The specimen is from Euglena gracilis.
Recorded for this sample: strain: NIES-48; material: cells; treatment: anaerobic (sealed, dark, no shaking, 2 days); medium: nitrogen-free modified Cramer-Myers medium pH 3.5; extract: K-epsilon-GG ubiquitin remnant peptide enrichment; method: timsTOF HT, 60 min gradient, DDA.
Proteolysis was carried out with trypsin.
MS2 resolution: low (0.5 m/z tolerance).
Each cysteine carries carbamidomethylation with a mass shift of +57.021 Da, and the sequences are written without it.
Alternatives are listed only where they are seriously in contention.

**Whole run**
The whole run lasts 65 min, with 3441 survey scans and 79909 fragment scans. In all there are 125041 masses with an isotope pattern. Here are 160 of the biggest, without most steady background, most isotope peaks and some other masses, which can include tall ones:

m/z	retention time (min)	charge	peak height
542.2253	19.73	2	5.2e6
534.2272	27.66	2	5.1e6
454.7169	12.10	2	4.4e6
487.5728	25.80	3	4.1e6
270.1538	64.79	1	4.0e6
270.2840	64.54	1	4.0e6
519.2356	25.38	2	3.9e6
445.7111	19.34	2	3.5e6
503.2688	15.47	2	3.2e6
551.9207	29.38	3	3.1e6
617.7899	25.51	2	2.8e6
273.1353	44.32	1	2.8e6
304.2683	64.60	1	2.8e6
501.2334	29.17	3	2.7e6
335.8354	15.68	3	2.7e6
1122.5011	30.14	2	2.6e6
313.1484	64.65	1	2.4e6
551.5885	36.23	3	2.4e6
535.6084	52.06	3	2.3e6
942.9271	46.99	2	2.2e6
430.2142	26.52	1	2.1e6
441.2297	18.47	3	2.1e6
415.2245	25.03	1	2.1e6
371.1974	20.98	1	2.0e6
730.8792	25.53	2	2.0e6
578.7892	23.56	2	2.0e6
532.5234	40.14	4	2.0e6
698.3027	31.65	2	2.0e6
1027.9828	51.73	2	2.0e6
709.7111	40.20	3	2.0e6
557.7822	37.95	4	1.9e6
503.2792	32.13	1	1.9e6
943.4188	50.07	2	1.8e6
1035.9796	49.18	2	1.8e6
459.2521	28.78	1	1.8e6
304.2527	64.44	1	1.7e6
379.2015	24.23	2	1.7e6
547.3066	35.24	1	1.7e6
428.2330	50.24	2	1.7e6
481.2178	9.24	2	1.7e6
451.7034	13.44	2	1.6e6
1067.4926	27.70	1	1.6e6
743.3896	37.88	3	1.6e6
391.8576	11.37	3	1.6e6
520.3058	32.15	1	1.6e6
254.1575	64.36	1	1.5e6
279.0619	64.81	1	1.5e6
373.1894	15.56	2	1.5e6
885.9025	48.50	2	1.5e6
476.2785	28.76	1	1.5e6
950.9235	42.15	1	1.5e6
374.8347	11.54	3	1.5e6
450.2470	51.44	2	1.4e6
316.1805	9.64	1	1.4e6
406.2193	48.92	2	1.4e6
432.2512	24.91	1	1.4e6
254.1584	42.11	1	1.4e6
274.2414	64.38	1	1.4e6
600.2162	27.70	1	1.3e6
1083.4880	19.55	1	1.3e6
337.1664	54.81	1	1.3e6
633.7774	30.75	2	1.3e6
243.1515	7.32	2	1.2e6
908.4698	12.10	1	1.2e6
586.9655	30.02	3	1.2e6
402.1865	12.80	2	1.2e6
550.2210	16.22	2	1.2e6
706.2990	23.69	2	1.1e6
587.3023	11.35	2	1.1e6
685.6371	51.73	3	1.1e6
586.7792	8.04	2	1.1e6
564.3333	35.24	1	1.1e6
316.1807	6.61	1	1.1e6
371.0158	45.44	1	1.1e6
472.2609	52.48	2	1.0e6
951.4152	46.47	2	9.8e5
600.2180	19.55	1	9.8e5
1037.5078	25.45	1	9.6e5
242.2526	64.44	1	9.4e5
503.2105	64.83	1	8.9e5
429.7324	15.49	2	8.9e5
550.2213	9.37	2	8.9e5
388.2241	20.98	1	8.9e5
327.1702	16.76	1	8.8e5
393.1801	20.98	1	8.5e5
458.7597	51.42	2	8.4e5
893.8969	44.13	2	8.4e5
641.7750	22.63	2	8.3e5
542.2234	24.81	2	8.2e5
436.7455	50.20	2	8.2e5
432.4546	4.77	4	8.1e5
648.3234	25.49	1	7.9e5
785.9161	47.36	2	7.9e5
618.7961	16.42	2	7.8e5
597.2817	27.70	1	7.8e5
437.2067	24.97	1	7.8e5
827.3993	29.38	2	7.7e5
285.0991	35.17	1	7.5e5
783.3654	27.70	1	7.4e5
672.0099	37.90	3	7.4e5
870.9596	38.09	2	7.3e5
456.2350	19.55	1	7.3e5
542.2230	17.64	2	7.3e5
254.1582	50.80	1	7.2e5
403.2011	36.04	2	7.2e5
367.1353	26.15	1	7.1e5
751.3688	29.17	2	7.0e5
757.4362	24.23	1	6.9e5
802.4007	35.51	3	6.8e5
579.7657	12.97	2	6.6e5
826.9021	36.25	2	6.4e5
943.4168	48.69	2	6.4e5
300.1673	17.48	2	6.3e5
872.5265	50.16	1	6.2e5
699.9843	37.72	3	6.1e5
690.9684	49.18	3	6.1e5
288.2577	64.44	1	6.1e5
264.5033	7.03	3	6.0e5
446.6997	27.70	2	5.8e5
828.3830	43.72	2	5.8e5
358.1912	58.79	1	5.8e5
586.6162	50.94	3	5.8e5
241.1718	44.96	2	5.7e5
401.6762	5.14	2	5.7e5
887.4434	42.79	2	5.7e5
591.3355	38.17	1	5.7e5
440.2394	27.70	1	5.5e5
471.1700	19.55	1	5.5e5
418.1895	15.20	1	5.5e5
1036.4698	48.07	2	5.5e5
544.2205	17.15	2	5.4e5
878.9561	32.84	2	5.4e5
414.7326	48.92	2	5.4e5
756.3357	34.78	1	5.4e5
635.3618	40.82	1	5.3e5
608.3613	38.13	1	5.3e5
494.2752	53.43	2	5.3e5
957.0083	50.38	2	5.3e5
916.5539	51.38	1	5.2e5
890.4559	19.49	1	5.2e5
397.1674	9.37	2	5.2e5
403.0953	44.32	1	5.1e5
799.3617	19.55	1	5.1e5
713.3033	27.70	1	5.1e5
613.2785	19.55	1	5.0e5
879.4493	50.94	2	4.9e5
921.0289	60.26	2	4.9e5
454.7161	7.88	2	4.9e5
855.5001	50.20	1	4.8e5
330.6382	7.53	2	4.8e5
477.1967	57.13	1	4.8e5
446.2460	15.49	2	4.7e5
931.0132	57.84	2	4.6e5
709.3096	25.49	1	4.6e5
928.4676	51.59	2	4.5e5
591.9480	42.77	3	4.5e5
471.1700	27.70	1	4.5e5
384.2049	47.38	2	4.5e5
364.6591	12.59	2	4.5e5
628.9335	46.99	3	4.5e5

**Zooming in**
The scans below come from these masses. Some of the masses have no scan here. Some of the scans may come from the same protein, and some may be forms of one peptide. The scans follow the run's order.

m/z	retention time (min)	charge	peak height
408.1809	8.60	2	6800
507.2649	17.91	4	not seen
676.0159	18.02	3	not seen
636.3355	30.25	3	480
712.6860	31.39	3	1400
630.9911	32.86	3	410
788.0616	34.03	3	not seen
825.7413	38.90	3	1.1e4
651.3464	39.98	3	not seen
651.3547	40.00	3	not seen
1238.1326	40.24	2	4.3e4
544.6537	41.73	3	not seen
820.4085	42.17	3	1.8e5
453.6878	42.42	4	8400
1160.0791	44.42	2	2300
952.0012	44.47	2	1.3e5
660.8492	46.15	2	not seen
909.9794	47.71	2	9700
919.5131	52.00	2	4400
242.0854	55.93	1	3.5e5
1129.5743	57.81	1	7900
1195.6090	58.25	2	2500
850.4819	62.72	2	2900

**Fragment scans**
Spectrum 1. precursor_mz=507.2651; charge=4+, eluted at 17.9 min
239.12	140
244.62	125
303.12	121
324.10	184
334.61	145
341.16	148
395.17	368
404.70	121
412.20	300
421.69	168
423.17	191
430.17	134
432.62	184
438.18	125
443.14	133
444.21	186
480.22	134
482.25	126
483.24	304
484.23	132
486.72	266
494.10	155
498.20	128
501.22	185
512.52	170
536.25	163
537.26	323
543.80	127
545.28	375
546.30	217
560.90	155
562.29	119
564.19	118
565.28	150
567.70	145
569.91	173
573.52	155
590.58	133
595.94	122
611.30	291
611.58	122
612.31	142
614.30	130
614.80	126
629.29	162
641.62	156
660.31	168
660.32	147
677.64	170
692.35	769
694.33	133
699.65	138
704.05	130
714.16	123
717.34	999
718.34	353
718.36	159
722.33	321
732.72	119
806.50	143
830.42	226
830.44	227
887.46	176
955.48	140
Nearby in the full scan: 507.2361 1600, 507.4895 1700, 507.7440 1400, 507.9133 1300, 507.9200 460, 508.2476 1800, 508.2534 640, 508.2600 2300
Peak identities: [(341.16, "y_3+ +GHK"), (412.20, "y_4+ +A"), (483.24, "y_5+ +A"), (611.30, "y_6+ +Q"), (955.48, "y_10+"), (722.33, "b_7+"), (486.72, "b_9++ +HI"), (536.25, "b_10++ +V"), (614.30, "b_12++ +GV"), (395.17, "y_4-NH3+"), (484.23, "y_5+ M+1")]
Proposed sequence: HAVEADVHIVGVSTQAAGHK (99%)
Source protein: methylmalonyl-CoA mutase (MCM, B7XBM0, Euglena gracilis)

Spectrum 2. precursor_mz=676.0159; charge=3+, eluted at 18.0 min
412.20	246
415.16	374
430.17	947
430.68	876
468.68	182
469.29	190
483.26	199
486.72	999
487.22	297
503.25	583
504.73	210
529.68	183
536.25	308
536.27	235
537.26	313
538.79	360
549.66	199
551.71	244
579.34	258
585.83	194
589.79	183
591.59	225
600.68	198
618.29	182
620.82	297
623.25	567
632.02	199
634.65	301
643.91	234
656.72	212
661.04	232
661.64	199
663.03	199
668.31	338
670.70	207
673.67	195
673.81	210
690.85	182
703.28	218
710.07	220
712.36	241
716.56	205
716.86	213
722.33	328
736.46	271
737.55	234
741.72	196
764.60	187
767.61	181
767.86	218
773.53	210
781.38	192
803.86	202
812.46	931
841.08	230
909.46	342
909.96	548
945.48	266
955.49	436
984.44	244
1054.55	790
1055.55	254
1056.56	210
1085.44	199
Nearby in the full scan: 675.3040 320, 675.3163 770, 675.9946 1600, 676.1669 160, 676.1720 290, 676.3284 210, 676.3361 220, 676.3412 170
The same neutral mass as scan 1, at another charge and at about the same time. Recurring here: scan 1's b_7+, b_9++, b_10++, y_4+, y_5+ and y_10+.
Peak identities: [(412.20, "y_4+"), (483.26, "y_5+ +A"), (712.36, "y_7+ +TQ"), (955.49, "y_10+ +GVS"), (1054.55, "y_11+ +V"), (909.96, "y_18++"), (945.48, "y_19++ +A"), (623.25, "b_6+"), (722.33, "b_7+ +V"), (430.17, "b_8++ +H"), (486.72, "b_9++ +I"), (536.25, "b_10++ +V"), (781.38, "y_8-H2O+"), (1055.55, "y_11+ M+1")]
Proposed sequence: HAVEADVHIVGVSTQAAGHK (99%)
Source protein: methylmalonyl-CoA mutase (MCM, B7XBM0, Euglena gracilis)

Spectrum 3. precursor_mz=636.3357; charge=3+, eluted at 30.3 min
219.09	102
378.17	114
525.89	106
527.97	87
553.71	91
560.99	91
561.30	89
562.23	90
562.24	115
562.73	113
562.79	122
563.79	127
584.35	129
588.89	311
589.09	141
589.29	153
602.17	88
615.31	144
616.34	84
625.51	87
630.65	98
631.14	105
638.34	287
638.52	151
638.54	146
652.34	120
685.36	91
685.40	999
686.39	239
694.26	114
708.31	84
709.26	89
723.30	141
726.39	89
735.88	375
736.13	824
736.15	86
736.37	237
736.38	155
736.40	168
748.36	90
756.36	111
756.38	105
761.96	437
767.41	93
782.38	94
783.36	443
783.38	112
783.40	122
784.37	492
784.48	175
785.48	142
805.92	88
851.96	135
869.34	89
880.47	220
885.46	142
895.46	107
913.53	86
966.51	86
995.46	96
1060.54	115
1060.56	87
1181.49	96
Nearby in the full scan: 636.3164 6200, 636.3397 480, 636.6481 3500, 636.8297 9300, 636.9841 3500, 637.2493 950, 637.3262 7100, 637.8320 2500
Peak identities: [(584.35, "y_5+"), (685.40, "y_6+ +T"), (784.37, "y_7+ +V"), (851.96, "y_15++"), (783.36, "b_7+"), (995.46, "b_9+ +PD"), (562.24, "b_10++ +Q"), (767.41, "y_7-NH3+"), (895.46, "y_8-NH3+"), (880.47, "b_8+ or y_16++"), (630.65, "prec-H2O+++"), (686.39, "y_6+ M+1")]
Proposed sequence: M(+15.99)GPDRPIPDQVTIINPK (90%)
Source protein: 40S ribosomal protein S3 (A0A7L5NVN2, Euglena gracilis)

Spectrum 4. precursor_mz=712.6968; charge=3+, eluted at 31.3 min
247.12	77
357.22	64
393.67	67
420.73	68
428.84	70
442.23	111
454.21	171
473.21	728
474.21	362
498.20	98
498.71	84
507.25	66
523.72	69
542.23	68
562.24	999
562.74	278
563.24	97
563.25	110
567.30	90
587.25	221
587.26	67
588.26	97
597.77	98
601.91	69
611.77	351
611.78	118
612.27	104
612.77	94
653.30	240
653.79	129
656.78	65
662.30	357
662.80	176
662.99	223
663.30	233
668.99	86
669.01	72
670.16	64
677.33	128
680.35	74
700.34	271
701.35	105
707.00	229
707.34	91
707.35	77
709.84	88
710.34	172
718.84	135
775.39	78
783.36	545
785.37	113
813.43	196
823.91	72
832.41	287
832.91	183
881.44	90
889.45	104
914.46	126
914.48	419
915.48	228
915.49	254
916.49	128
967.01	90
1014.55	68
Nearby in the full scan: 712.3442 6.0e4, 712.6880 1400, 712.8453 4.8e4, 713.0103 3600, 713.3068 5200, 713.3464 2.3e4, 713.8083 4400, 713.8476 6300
Compared with scan 3, the neutral mass is about 229.08 Da heavier. The peaks in common include scan 3's b_7+ and b_10++. Moved by the same mass: that scan's y_5+ to 813.43 (y_6+ here), y_6+ to 914.48 (y_7+ here).
Peak identities: [(473.21, "y_3+ +PK(+114.04)D"), (587.25, "y_4+ +N"), (700.34, "y_5+ +I"), (813.43, "y_6+ +I"), (914.48, "y_7+ +T"), (507.25, "y_8++ +V"), (677.33, "y_11++ +PDQ"), (967.01, "y_16++"), (783.36, "b_7+"), (498.20, "b_9++ +PD"), (562.24, "b_10++ +Q"), (611.77, "b_11++ +V"), (662.30, "b_12++ +T"), (718.84, "b_13++ +I"), (775.39, "b_14++ +I"), (832.41, "b_15++ +N"), (881.44, "b_16++ +P"), (709.84, "b_13-H2O++"), (653.30, "b_6-NH3+ or b_12-H2O++"), (707.00, "prec-H2O+++"), (701.35, "y_5+ M+1"), (915.48, "y_7+ M+1")]
Proposed sequence: M(+15.99)GPDRPIPDQVTIINPK(+114.04)D (98%)
Source protein: 40S ribosomal protein S3 (A0A7L5NVN2, Euglena gracilis)

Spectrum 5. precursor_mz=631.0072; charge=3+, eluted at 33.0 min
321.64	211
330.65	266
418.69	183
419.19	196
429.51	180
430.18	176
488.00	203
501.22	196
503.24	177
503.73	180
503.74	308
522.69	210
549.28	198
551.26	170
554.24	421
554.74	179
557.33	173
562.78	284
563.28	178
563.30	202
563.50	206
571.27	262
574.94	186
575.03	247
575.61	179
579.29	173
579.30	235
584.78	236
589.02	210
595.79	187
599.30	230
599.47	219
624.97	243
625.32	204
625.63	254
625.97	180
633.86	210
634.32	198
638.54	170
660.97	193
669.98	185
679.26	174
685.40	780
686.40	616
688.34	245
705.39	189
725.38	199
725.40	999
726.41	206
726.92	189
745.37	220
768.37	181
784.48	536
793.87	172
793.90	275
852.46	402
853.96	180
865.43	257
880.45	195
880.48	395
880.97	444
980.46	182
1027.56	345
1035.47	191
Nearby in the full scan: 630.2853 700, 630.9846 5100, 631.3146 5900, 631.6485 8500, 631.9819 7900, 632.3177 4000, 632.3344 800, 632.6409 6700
Against scan 3, the neutral mass is about 15.99 Da lighter. Shared peaks include that scan's y_6+, y_7+ and y_15++. Moved by the same mass, divided by the ion's charge: scan 3's b_10++ to 554.24.
Peak identities: [(685.40, "y_6+"), (784.48, "y_7+ +V"), (1027.56, "y_9+ +DQ"), (562.78, "y_10++ +P"), (852.46, "y_15++"), (880.97, "y_16++ +G"), (557.33, "b_5+"), (554.24, "b_10++"), (625.32, "prec-H2O+++")]
Proposed sequence: MGPDRPIPDQVTIINPK (99%)
Source protein: 40S ribosomal protein S3 (A0A7L5NVN2, Euglena gracilis)

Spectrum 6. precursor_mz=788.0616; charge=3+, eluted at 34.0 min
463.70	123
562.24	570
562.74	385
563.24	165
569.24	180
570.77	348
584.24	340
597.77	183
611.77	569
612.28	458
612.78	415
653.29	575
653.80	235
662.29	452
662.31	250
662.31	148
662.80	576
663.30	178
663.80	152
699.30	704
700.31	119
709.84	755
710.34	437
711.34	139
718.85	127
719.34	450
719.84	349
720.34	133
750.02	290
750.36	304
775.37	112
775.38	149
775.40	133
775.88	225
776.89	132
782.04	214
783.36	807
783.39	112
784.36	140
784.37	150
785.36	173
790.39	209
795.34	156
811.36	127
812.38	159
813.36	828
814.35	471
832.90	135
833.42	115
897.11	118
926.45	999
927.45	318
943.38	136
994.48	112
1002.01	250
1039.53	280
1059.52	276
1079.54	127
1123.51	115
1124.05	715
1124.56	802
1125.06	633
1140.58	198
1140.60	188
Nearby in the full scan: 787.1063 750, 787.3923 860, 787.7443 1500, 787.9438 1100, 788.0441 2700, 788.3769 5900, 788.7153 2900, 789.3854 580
Relative to scan 4, the neutral mass is about 226.09 Da heavier. The peaks in common include that scan's b_7+, b_10++, b_11++, b_14++ and b_15++. Shifted by that mass: that scan's y_3+ to 699.30 (y_5+ here), y_4+ to 813.36 (y_6+ here), y_5+ to 926.45 (y_7+ here), y_6+ to 1039.53 (y_8+ here), y_7+ to 1140.58 (y_9+ here).
Peak identities: [(699.30, "y_5+"), (813.36, "y_6+ +N"), (926.45, "y_7+ +I"), (1039.53, "y_8+ +I"), (1140.58, "y_9+ +T"), (790.39, "y_13++"), (1079.54, "y_18++"), (783.36, "b_7+"), (1123.51, "b_10+ +PDQ"), (562.24, "b_10++"), (611.77, "b_11++ +V"), (662.80, "b_12++ +T"), (719.34, "b_13++ +I"), (775.88, "b_14++ +I"), (832.90, "b_15++ +N"), (1002.01, "b_17++ +PK(+114.04)"), (1059.52, "b_18++ +D"), (1124.56, "b_19++ +E"), (795.34, "y_6-H2O+"), (700.31, "y_5+ M+1"), (814.35, "y_6+ M+1"), (927.45, "y_7+ M+1")]
Proposed sequence: M(+15.99)GPDRPIPDQVTIINPK(+114.04)DEP (98%)
Source protein: 40S ribosomal protein S3 (A0A7L5NVN2, Euglena gracilis)

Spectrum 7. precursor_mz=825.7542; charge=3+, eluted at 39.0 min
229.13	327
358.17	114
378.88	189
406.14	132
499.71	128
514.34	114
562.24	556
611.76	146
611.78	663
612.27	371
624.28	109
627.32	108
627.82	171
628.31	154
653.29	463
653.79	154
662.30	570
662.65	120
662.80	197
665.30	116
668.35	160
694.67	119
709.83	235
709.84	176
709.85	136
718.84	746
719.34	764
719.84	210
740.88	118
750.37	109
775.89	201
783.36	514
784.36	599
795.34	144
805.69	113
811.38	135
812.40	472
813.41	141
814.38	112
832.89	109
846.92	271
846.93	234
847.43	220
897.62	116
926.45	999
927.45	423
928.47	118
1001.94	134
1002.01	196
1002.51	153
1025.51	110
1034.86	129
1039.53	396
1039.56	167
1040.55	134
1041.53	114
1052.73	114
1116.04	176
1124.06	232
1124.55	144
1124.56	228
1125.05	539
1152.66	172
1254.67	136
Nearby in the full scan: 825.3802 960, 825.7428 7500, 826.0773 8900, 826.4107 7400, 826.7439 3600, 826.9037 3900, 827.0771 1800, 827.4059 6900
Relative to scan 6, the neutral mass is about 113.08 Da heavier. Shared peaks include scan 6's b_7+, b_10++, b_11++, b_13++, b_14++, b_15++, b_17++ and b_19++. Shifted by that mass, divided by the ion's charge: scan 6's y_5+ to 812.40 (y_6+ here), y_6+ to 926.45 (y_7+ here), y_7+ to 1039.53 (y_8+ here), y_8+ to 1152.66 (y_9+ here), y_13++ to 846.92 (y_14++ here).
Peak identities: [(229.13, "y_2+ +PL"), (358.17, "y_3+ +E"), (812.40, "y_6+ +PK(+114.04)D"), (926.45, "y_7+ +N"), (1039.53, "y_8+ +I"), (1152.66, "y_9+ +I"), (627.82, "y_10++ +T"), (740.88, "y_12++ +QV"), (846.92, "y_14++ +PD"), (783.36, "b_7+"), (562.24, "b_10++ +PDQ"), (611.78, "b_11++ +V"), (662.30, "b_12++ +T"), (719.34, "b_13++ +I"), (775.89, "b_14++ +I"), (832.89, "b_15++ +N"), (1002.01, "b_17++ +PK(+114.04)"), (1124.06, "b_19++ +DE"), (795.34, "y_6-NH3+"), (709.83, "b_13-H2O++"), (653.29, "b_6-NH3+ or b_12-H2O++"), (813.41, "y_6+ M+1"), (927.45, "y_7+ M+1")]
Proposed sequence: M(+15.99)GPDRPIPDQVTIINPK(+114.04)DEPL (99%)
Source protein: 40S ribosomal protein S3 (A0A7L5NVN2, Euglena gracilis)

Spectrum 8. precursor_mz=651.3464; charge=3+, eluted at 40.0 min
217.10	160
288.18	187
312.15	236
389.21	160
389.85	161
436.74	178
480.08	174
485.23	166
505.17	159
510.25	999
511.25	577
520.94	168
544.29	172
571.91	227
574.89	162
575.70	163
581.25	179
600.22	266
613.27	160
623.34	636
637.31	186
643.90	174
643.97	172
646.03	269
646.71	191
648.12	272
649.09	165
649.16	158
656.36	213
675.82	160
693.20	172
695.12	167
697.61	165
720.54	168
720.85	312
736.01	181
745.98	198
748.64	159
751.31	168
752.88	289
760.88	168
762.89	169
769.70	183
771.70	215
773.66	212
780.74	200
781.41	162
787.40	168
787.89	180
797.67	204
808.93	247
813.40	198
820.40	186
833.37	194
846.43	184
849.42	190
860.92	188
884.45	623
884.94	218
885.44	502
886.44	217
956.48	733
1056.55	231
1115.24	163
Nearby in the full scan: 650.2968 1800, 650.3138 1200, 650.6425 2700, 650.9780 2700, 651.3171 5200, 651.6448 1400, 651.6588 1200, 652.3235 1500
Peak identities: [(312.15, "y_2+ +HR"), (510.25, "y_4+ +PT"), (623.34, "y_5+ +L"), (885.44, "y_7+ +FD"), (956.48, "y_8+ +A"), (571.91, "y_10++ +SV"), (720.85, "y_13++ +QGL"), (813.40, "y_15++ +GQ"), (849.42, "y_16++ +A"), (884.45, "y_17++ +A"), (886.44, "y_7+ M+1")]
Proposed sequence: AIAAGQQGLSVAFDLPTHR (99%)
Source protein: methylmalonyl-CoA mutase (MCM, B7XBM0, Euglena gracilis)

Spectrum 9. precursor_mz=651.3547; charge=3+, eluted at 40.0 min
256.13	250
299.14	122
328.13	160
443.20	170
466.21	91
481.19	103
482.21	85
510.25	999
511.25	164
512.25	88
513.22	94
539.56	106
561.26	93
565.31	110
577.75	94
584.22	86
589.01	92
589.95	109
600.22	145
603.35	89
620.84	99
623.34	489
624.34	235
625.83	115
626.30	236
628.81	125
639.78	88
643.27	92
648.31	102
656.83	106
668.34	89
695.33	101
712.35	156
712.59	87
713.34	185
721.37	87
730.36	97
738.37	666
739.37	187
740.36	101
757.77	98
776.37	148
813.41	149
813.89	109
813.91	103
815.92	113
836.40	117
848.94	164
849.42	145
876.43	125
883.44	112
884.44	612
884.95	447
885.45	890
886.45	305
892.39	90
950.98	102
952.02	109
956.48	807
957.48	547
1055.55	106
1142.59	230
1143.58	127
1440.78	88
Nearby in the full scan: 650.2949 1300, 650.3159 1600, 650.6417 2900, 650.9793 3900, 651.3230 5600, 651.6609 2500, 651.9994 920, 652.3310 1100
Same precursor as scan 8 and at about the same time. The peaks in common include scan 8's y_4+, y_5+, y_7+, y_8+, y_15++, y_16++ and y_17++.
Peak identities: [(510.25, "y_4+"), (623.34, "y_5+ +L"), (738.37, "y_6+ +D"), (885.45, "y_7+ +F"), (443.20, "y_7++"), (956.48, "y_8+ +A"), (1055.55, "y_9+ +V"), (1142.59, "y_10+ +S"), (628.81, "y_11++ +L"), (1440.78, "y_13+ +QG"), (481.19, "y_13+++"), (813.41, "y_15++ +GQ"), (848.94, "y_16++ +A"), (884.44, "y_17++ +A"), (256.13, "b_3+ +AIA"), (721.37, "y_6-NH3+ or y_13++"), (511.25, "y_4+ M+1"), (624.34, "y_5+ M+1"), (739.37, "y_6+ M+1"), (886.45, "y_7+ M+1"), (957.48, "y_8+ M+1"), (1143.58, "y_10+ M+1")]
Proposed sequence: AIAAGQQGLSVAFDLPTHR (99%)
Source protein: methylmalonyl-CoA mutase (MCM, B7XBM0, Euglena gracilis)

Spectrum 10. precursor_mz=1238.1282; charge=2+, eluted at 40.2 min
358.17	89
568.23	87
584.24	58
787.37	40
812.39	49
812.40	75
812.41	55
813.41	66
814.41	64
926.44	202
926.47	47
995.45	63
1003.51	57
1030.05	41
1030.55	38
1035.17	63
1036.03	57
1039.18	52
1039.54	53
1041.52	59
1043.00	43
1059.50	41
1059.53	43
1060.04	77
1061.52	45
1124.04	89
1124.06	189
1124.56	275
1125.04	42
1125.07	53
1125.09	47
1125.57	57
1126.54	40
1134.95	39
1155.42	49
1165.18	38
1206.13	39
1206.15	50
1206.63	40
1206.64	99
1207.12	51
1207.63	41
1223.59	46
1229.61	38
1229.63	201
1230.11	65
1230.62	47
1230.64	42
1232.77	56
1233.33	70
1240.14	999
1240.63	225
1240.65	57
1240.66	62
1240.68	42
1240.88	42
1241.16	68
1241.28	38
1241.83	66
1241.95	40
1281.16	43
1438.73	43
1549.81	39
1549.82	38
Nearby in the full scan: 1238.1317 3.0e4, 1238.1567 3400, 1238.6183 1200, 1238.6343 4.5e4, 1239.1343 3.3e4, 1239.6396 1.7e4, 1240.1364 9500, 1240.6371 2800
The same neutral mass as scan 7, at another charge. Recurring here: that scan's b_19++, y_3+, y_6+, y_7+ and y_8+.
Peak identities: [(358.17, "y_3+ +EPL"), (812.40, "y_6+ +PK(+114.04)D"), (926.44, "y_7+ +N"), (1039.54, "y_8+ +I"), (1030.05, "y_17++"), (995.45, "b_9+"), (1549.81, "b_14+"), (1124.06, "b_19++")]
Proposed sequence: M(+15.99)GPDRPIPDQVTIINPK(+114.04)DEPL (90%)
Source protein: 40S ribosomal protein S3 (A0A7L5NVN2, Euglena gracilis)

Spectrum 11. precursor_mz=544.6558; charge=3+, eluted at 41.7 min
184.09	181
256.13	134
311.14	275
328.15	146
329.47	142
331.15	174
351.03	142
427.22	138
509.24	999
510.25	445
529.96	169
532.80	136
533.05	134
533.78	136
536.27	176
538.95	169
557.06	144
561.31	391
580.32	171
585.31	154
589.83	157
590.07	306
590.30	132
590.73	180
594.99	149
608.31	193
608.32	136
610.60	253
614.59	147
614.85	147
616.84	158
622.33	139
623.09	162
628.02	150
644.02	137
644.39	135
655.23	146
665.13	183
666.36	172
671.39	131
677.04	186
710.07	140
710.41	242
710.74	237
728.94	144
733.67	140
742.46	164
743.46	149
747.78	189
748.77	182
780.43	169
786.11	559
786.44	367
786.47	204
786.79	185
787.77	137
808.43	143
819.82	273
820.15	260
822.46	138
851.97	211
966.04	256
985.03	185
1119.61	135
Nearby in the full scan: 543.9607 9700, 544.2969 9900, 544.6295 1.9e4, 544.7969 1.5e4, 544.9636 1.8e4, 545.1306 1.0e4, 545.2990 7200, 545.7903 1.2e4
Peak identities: no assignments
Proposed sequence: none found

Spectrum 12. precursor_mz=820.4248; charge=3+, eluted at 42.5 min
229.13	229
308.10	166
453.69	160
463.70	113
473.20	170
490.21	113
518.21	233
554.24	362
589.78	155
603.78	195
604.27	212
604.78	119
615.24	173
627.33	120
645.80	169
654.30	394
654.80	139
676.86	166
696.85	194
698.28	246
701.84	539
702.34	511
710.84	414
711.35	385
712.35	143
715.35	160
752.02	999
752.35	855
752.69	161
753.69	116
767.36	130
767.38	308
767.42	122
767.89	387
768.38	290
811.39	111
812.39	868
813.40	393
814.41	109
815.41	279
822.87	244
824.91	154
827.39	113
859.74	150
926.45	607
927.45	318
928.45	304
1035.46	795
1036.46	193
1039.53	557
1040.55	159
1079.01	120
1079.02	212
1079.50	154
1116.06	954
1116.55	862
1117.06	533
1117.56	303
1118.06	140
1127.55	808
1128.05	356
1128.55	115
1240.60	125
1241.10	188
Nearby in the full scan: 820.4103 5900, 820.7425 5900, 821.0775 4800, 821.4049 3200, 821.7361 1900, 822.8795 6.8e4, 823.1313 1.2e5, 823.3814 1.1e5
Compared with scan 7, the neutral mass is about 15.99 Da lighter. Shared peaks include that scan's y_2+, y_6+, y_7+, y_8+ and y_10++. Shifted by that mass, divided by the ion's charge: that scan's b_10++ to 554.24, b_11++ to 604.27, b_12++ to 654.80, b_14++ to 767.89, b_15++ to 824.91.
Peak identities: [(229.13, "y_2+ +PL"), (473.20, "y_4+ +DE"), (715.35, "y_5+ +K(+114.04)"), (812.39, "y_6+ +P"), (926.45, "y_7+ +N"), (463.70, "y_7++"), (1039.53, "y_8+ +I"), (627.33, "y_10++ +TI"), (676.86, "y_11++ +V"), (490.21, "b_9++"), (554.24, "b_10++ +Q"), (604.27, "b_11++ +V"), (654.80, "b_12++ +T"), (710.84, "b_13++ +I"), (767.89, "b_14++ +I"), (824.91, "b_15++ +N"), (1116.06, "b_19++"), (698.28, "y_5-NH3+"), (815.41, "b_15-H2O++"), (645.80, "b_12-NH3++ or b_12-H2O++"), (701.84, "b_13-H2O++ or b_18+++"), (813.40, "y_6+ M+1"), (927.45, "y_7+ M+1"), (1040.55, "y_8+ M+1")]
Proposed sequence: MGPDRPIPDQVTIINPK(+114.04)DEPL (99%)
Source protein: 40S ribosomal protein S3 (A0A7L5NVN2, Euglena gracilis)

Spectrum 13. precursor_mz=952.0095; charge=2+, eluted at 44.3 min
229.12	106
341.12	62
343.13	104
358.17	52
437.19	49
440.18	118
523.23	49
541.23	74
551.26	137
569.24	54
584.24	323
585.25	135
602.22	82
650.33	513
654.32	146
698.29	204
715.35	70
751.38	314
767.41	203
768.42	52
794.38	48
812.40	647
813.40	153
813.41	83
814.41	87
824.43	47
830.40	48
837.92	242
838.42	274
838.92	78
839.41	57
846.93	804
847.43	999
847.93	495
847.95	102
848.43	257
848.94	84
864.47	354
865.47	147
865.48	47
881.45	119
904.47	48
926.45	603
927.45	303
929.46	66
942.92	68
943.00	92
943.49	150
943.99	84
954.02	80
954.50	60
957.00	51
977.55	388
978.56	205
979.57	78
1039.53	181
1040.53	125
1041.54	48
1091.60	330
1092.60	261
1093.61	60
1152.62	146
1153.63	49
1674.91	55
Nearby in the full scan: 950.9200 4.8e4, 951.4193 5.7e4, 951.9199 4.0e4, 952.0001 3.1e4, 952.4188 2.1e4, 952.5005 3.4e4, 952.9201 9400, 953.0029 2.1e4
Against scan 12, the neutral mass is about 556.25 Da lighter. Shared peaks include that scan's y_2+, y_5+, y_6+, y_7+ and y_8+.
Peak identities: [(229.12, "y_2+ +PL"), (358.17, "y_3+ +E"), (715.35, "y_5+ +K(+114.04)D"), (812.40, "y_6+ +P"), (926.45, "y_7+ +N"), (1039.53, "y_8+ +I"), (1152.62, "y_9+ +I"), (846.93, "y_14++"), (551.26, "b_5+"), (650.33, "b_6+ +V"), (751.38, "b_7+ +T"), (864.47, "b_8+ +I"), (977.55, "b_9+ +I"), (1091.60, "b_10+ +N"), (341.12, "y_3-NH3+"), (698.29, "y_5-NH3+"), (794.38, "y_6-H2O+"), (523.23, "a_5+"), (837.92, "b_14++ or y_14-H2O++"), (943.00, "prec-H2O++"), (813.40, "y_6+ M+1"), (865.47, "b_8+ M+1"), (927.45, "y_7+ M+1"), (978.56, "b_9+ M+1"), (1040.53, "y_8+ M+1"), (1092.60, "b_10+ M+1"), (1153.63, "y_9+ M+1")]
Proposed sequence: PIPDQVTIINPK(+114.04)DEPL (99%)
Source protein: 40S ribosomal protein S3 (A0A7L5NVN2, Euglena gracilis)

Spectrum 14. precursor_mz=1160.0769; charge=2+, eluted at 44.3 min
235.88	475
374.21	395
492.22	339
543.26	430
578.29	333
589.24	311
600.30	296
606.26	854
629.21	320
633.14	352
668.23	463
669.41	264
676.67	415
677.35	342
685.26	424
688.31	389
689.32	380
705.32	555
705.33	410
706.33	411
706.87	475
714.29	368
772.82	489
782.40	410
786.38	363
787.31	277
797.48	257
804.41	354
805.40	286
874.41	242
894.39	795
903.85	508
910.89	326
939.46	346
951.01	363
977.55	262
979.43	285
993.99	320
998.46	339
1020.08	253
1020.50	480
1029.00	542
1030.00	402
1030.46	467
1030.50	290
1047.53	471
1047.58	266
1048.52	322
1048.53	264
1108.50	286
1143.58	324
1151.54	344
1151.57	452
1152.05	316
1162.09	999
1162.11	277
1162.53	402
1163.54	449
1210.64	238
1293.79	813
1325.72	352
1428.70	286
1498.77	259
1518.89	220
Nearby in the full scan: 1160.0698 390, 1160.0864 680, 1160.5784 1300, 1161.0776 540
Peak identities: [(374.21, "y_3+ +NIK"), (1428.70, "y_12+"), (993.99, "y_18++"), (1029.00, "y_19++ +A"), (492.22, "b_5+"), (606.26, "b_6+ +N"), (705.32, "b_7+ +V"), (804.41, "b_8+ +V"), (1047.53, "b_11+ +SGV"), (1210.64, "b_12+ +Y"), (600.30, "y_5-NH3+"), (979.43, "y_8-NH3+"), (1498.77, "y_13-NH3+"), (1020.08, "y_19-H2O++"), (589.24, "b_6-NH3+"), (688.31, "b_7-NH3+"), (786.38, "b_8-H2O+"), (874.41, "b_9-NH3+"), (1030.50, "b_11-NH3+"), (578.29, "a_6+"), (677.35, "a_7+ or y_11-H2O++")]
Proposed sequence: YVAGTNVVSGVYLSEYENNIK (99%)
Source protein: methylmalonyl-CoA mutase (MCM, B7XBM0, Euglena gracilis)

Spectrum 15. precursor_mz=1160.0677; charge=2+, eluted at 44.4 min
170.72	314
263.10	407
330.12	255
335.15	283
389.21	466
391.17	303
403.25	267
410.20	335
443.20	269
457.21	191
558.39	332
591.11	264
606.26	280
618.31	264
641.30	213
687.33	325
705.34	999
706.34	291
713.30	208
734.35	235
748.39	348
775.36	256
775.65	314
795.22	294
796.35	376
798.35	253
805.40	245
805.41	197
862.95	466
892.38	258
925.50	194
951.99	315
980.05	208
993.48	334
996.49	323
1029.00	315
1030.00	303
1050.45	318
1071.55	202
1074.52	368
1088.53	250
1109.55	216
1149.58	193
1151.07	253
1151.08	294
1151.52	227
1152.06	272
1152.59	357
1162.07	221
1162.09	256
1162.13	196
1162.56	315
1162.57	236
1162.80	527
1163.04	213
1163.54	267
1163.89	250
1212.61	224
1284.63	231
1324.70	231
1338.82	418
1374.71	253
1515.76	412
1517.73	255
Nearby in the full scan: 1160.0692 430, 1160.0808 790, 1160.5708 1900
The same precursor as scan 14 and at about the same time. Recurring here: scan 14's b_6+, b_7+ and y_19++.
Peak identities: [(996.49, "y_8+"), (1109.55, "y_9+ +L"), (1515.76, "y_13+"), (993.48, "y_18++"), (1029.00, "y_19++ +A"), (263.10, "b_2+ +YV"), (391.17, "b_4+ +AG"), (606.26, "b_6+ +TN"), (705.34, "b_7+ +V"), (892.38, "y_7-NH3+"), (687.33, "b_7-H2O+"), (1151.08, "prec-H2O++"), (706.34, "b_7+ M+1")]
Proposed sequence: YVAGTNVVSGVYLSEYENNIK (90%)
Source protein: methylmalonyl-CoA mutase (MCM, B7XBM0, Euglena gracilis)

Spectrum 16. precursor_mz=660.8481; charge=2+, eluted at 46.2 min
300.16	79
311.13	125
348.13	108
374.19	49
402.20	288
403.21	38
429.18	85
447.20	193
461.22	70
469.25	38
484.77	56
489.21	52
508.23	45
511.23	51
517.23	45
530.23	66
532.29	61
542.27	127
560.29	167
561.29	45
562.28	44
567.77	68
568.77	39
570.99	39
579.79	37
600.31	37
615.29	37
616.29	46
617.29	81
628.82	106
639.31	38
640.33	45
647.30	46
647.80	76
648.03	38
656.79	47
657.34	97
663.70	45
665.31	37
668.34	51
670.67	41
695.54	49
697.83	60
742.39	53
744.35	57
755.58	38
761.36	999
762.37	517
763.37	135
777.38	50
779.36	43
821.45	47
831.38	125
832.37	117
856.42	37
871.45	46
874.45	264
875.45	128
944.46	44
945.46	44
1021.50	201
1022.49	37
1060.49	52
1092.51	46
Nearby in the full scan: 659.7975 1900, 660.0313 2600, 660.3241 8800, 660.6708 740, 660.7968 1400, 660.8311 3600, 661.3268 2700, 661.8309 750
Peak identities: [(402.20, "y_4+"), (517.23, "y_5+ +D"), (761.36, "y_7+ +PF"), (874.45, "y_8+ +L"), (1021.50, "y_9+ +M(+15.99)"), (511.23, "y_9++"), (567.77, "y_10++ +I"), (300.16, "b_3+ +VSI"), (447.20, "b_4+ +M(+15.99)"), (560.29, "b_5+ +L"), (657.34, "b_6+ +P"), (647.30, "y_6-NH3+"), (744.35, "y_7-NH3+"), (856.42, "y_8-H2O+"), (429.18, "b_4-H2O+"), (542.27, "b_5-H2O+"), (639.31, "b_6-H2O+"), (532.29, "a_5+"), (403.21, "y_4+ M+1"), (561.29, "b_5+ M+1"), (762.37, "y_7+ M+1"), (875.45, "y_8+ M+1"), (1022.49, "y_9+ M+1")]
Proposed sequence: VSIM(+15.99)LPFDPTGK (99%)
Source protein: 40S ribosomal protein S3 (A0A7L5NVN2, Euglena gracilis)

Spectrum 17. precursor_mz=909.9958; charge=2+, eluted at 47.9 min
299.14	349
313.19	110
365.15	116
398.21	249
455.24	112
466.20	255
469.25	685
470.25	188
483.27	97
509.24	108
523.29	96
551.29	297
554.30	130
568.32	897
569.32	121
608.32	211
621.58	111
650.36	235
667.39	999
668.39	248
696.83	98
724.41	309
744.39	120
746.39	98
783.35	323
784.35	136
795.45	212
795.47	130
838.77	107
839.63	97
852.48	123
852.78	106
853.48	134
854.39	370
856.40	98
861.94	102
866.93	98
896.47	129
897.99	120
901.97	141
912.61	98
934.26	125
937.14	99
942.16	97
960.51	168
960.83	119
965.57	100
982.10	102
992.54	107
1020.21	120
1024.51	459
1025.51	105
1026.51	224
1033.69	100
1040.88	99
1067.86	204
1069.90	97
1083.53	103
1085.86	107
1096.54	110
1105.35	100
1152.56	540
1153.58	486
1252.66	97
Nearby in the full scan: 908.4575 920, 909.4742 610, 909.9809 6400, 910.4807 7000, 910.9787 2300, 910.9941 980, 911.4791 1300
Peak identities: [(365.15, "y_3+ +AM(+15.99)K"), (466.20, "y_4+ +T"), (783.35, "y_7+ +GM(+15.99)I"), (854.39, "y_8+ +A"), (1024.51, "y_10+ +GL"), (1152.56, "y_12+ +GA"), (299.14, "b_3+ +ALN"), (398.21, "b_4+ +V"), (469.25, "b_5+ +A"), (568.32, "b_6+ +V"), (667.39, "b_7+ +V"), (724.41, "b_8+ +G"), (795.45, "b_9+ +A"), (852.48, "b_10+ +G"), (965.57, "b_11+ +L"), (551.29, "b_6-NH3+"), (650.36, "b_7-NH3+"), (470.25, "b_5+ M+1"), (569.32, "b_6+ M+1"), (668.39, "b_7+ M+1"), (784.35, "y_7+ M+1"), (1025.51, "y_10+ M+1"), (1153.58, "y_12+ M+1")]
Proposed sequence: ALNVAVVGAGLAGM(+15.99)ITAM(+15.99)K (99%)
Source protein: Zeta-carotene desaturase, chloroplastic/chromoplastic (crtQ, A0A455R611, Euglena gracilis)

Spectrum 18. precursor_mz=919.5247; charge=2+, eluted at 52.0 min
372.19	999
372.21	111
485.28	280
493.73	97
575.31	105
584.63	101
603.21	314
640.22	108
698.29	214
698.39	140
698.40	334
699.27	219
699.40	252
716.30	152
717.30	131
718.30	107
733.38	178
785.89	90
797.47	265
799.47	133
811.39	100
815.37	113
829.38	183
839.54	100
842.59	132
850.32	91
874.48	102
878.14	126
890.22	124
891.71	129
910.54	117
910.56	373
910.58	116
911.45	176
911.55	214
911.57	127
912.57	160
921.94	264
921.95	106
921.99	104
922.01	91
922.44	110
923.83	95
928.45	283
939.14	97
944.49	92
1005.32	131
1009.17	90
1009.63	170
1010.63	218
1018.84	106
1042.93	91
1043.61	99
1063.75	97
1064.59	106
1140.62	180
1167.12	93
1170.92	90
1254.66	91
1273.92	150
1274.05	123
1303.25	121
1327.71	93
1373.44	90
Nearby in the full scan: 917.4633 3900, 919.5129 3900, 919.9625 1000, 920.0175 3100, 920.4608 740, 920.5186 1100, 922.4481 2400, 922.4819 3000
Peak identities: [(372.19, "y_3+ +PQK"), (485.28, "y_4+ +I"), (698.40, "y_7+ +GGV"), (797.47, "y_8+ +V"), (910.58, "y_9+ +I"), (1009.63, "y_10+ +V"), (603.21, "b_6+"), (716.30, "b_7+ +I"), (829.38, "b_8+ +L"), (928.45, "b_9+ +V"), (1140.62, "b_11+ +IV"), (1254.66, "b_13+ +GG"), (698.29, "b_7-H2O+"), (811.39, "b_8-H2O+"), (575.31, "a_6+")]
Proposed sequence: SQNASDILVIVGGVIPQK (99%)
Source protein: methylmalonyl-CoA mutase (MCM, B7XBM0, Euglena gracilis)

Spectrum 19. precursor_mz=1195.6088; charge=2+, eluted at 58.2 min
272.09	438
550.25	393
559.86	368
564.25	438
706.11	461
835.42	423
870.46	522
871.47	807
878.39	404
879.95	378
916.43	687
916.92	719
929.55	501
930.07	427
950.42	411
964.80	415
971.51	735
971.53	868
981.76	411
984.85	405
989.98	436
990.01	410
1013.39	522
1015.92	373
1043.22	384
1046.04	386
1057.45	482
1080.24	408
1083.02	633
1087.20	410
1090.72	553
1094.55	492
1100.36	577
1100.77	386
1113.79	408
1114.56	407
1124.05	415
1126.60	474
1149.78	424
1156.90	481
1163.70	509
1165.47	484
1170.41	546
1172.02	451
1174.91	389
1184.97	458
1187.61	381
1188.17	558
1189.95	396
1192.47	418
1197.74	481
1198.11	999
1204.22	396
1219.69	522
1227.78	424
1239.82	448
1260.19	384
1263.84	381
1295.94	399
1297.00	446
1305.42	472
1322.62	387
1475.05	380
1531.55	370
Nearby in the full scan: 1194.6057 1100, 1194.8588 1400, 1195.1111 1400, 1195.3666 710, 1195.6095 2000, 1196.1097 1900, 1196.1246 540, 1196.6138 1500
Peak identities: [(878.39, "y_8+"), (1322.62, "y_12+"), (870.46, "b_7+"), (971.53, "b_8+ +T")]
Proposed sequence: LLWFPNVTPPAYLTGEFPGDR (45%)
Source protein: Chloroplast light-harvesting complex I protein Lhca3 (A4QPI1, Euglena gracilis), if the peptide is right

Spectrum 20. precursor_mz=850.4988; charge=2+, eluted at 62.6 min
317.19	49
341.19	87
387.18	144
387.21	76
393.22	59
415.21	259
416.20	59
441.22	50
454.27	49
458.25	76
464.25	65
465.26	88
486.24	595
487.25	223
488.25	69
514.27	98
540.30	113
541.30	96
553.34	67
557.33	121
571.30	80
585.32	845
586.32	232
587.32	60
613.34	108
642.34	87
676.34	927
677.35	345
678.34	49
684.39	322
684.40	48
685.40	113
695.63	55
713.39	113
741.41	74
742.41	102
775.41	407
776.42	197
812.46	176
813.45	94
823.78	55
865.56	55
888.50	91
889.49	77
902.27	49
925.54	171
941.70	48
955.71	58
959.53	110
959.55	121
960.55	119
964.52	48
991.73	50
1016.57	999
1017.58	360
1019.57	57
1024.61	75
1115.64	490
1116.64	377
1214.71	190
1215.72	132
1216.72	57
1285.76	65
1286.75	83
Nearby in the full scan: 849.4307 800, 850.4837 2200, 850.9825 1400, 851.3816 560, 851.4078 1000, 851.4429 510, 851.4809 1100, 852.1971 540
Peak identities: [(317.19, "y_3+ +LGK"), (464.25, "y_4+ +F"), (676.34, "y_6+ +PD"), (775.41, "y_7+ +V"), (888.50, "y_8+ +L"), (959.55, "y_9+ +A"), (1016.57, "y_10+ +G"), (1115.64, "y_11+ +V"), (1214.71, "y_12+ +V"), (1285.76, "y_13+ +A"), (415.21, "b_4+"), (486.24, "b_5+ +A"), (585.32, "b_6+ +V"), (684.39, "b_7+ +V"), (741.41, "b_8+ +G"), (812.46, "b_9+ +A"), (925.54, "b_10+ +L"), (1024.61, "b_11+ +V"), (387.18, "a_4+"), (458.25, "a_5+"), (557.33, "a_6+"), (713.39, "a_8+"), (416.20, "b_4+ M+1"), (487.25, "b_5+ M+1"), (586.32, "b_6+ M+1"), (677.35, "y_6+ M+1"), (776.42, "y_7+ M+1"), (813.45, "b_9+ M+1"), (1017.58, "y_10+ M+1"), (1116.64, "y_11+ M+1"), (1215.72, "y_12+ M+1")]
Proposed sequence: VAMLAVVGALVPDFLGK (99%)
Source protein: Chloroplast light-harvesting complex I protein Lhca3 (A4QPI1, Euglena gracilis)

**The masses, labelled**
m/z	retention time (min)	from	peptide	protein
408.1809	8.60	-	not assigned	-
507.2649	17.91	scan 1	HAVEADVHIVGVSTQAAGHK	MCM
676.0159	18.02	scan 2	HAVEADVHIVGVSTQAAGHK	MCM
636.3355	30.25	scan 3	M(+15.99)GPDRPIPDQVTIINPK	40S ribosomal protein S3 (A0A7L5NVN2)
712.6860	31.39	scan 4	M(+15.99)GPDRPIPDQVTIINPK(+114.04)D	40S ribosomal protein S3 (A0A7L5NVN2)
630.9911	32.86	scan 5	MGPDRPIPDQVTIINPK	40S ribosomal protein S3 (A0A7L5NVN2)
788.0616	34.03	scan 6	M(+15.99)GPDRPIPDQVTIINPK(+114.04)DEP	40S ribosomal protein S3 (A0A7L5NVN2)
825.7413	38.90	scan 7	M(+15.99)GPDRPIPDQVTIINPK(+114.04)DEPL	40S ribosomal protein S3 (A0A7L5NVN2)
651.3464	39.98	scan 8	AIAAGQQGLSVAFDLPTHR	MCM
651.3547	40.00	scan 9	AIAAGQQGLSVAFDLPTHR	MCM
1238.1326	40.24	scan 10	M(+15.99)GPDRPIPDQVTIINPK(+114.04)DEPL	40S ribosomal protein S3 (A0A7L5NVN2)
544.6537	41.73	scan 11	not assigned	-
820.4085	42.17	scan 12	MGPDRPIPDQVTIINPK(+114.04)DEPL	40S ribosomal protein S3 (A0A7L5NVN2)
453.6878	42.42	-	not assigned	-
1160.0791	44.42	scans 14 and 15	YVAGTNVVSGVYLSEYENNIK	MCM
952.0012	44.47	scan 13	PIPDQVTIINPK(+114.04)DEPL	40S ribosomal protein S3 (A0A7L5NVN2)
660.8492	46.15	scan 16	VSIM(+15.99)LPFDPTGK	40S ribosomal protein S3 (A0A7L5NVN2)
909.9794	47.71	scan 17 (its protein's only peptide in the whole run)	ALNVAVVGAGLAGM(+15.99)ITAM(+15.99)K	crtQ (rests on one peptide)
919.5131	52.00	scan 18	SQNASDILVIVGGVIPQK	MCM
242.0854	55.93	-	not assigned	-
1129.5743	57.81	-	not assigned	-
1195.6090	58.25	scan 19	LLWFPNVTPPAYLTGEFPGDR (only a guess)	Chloroplast light-harvesting complex I protein Lhca3 (A4QPI1), if the peptide is right
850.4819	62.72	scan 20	VAMLAVVGALVPDFLGK	Chloroplast light-harvesting complex I protein Lhca3 (A4QPI1)

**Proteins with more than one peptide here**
- Scans 1, 2, 8, 9, 14, 15 and 18: 4 peptides of methylmalonyl-CoA mutase (MCM, B7XBM0, Euglena gracilis). These scans cover residues 99-117, 550-570, 638-657 and 669-686 of its 717 residues.
- Scans 3, 4, 5, 6, 7, 10, 12, 13 and 16: 6 peptides of 40S ribosomal protein S3 (A0A7L5NVN2, Euglena gracilis). These scans cover residues 188-220 of its 220 residues.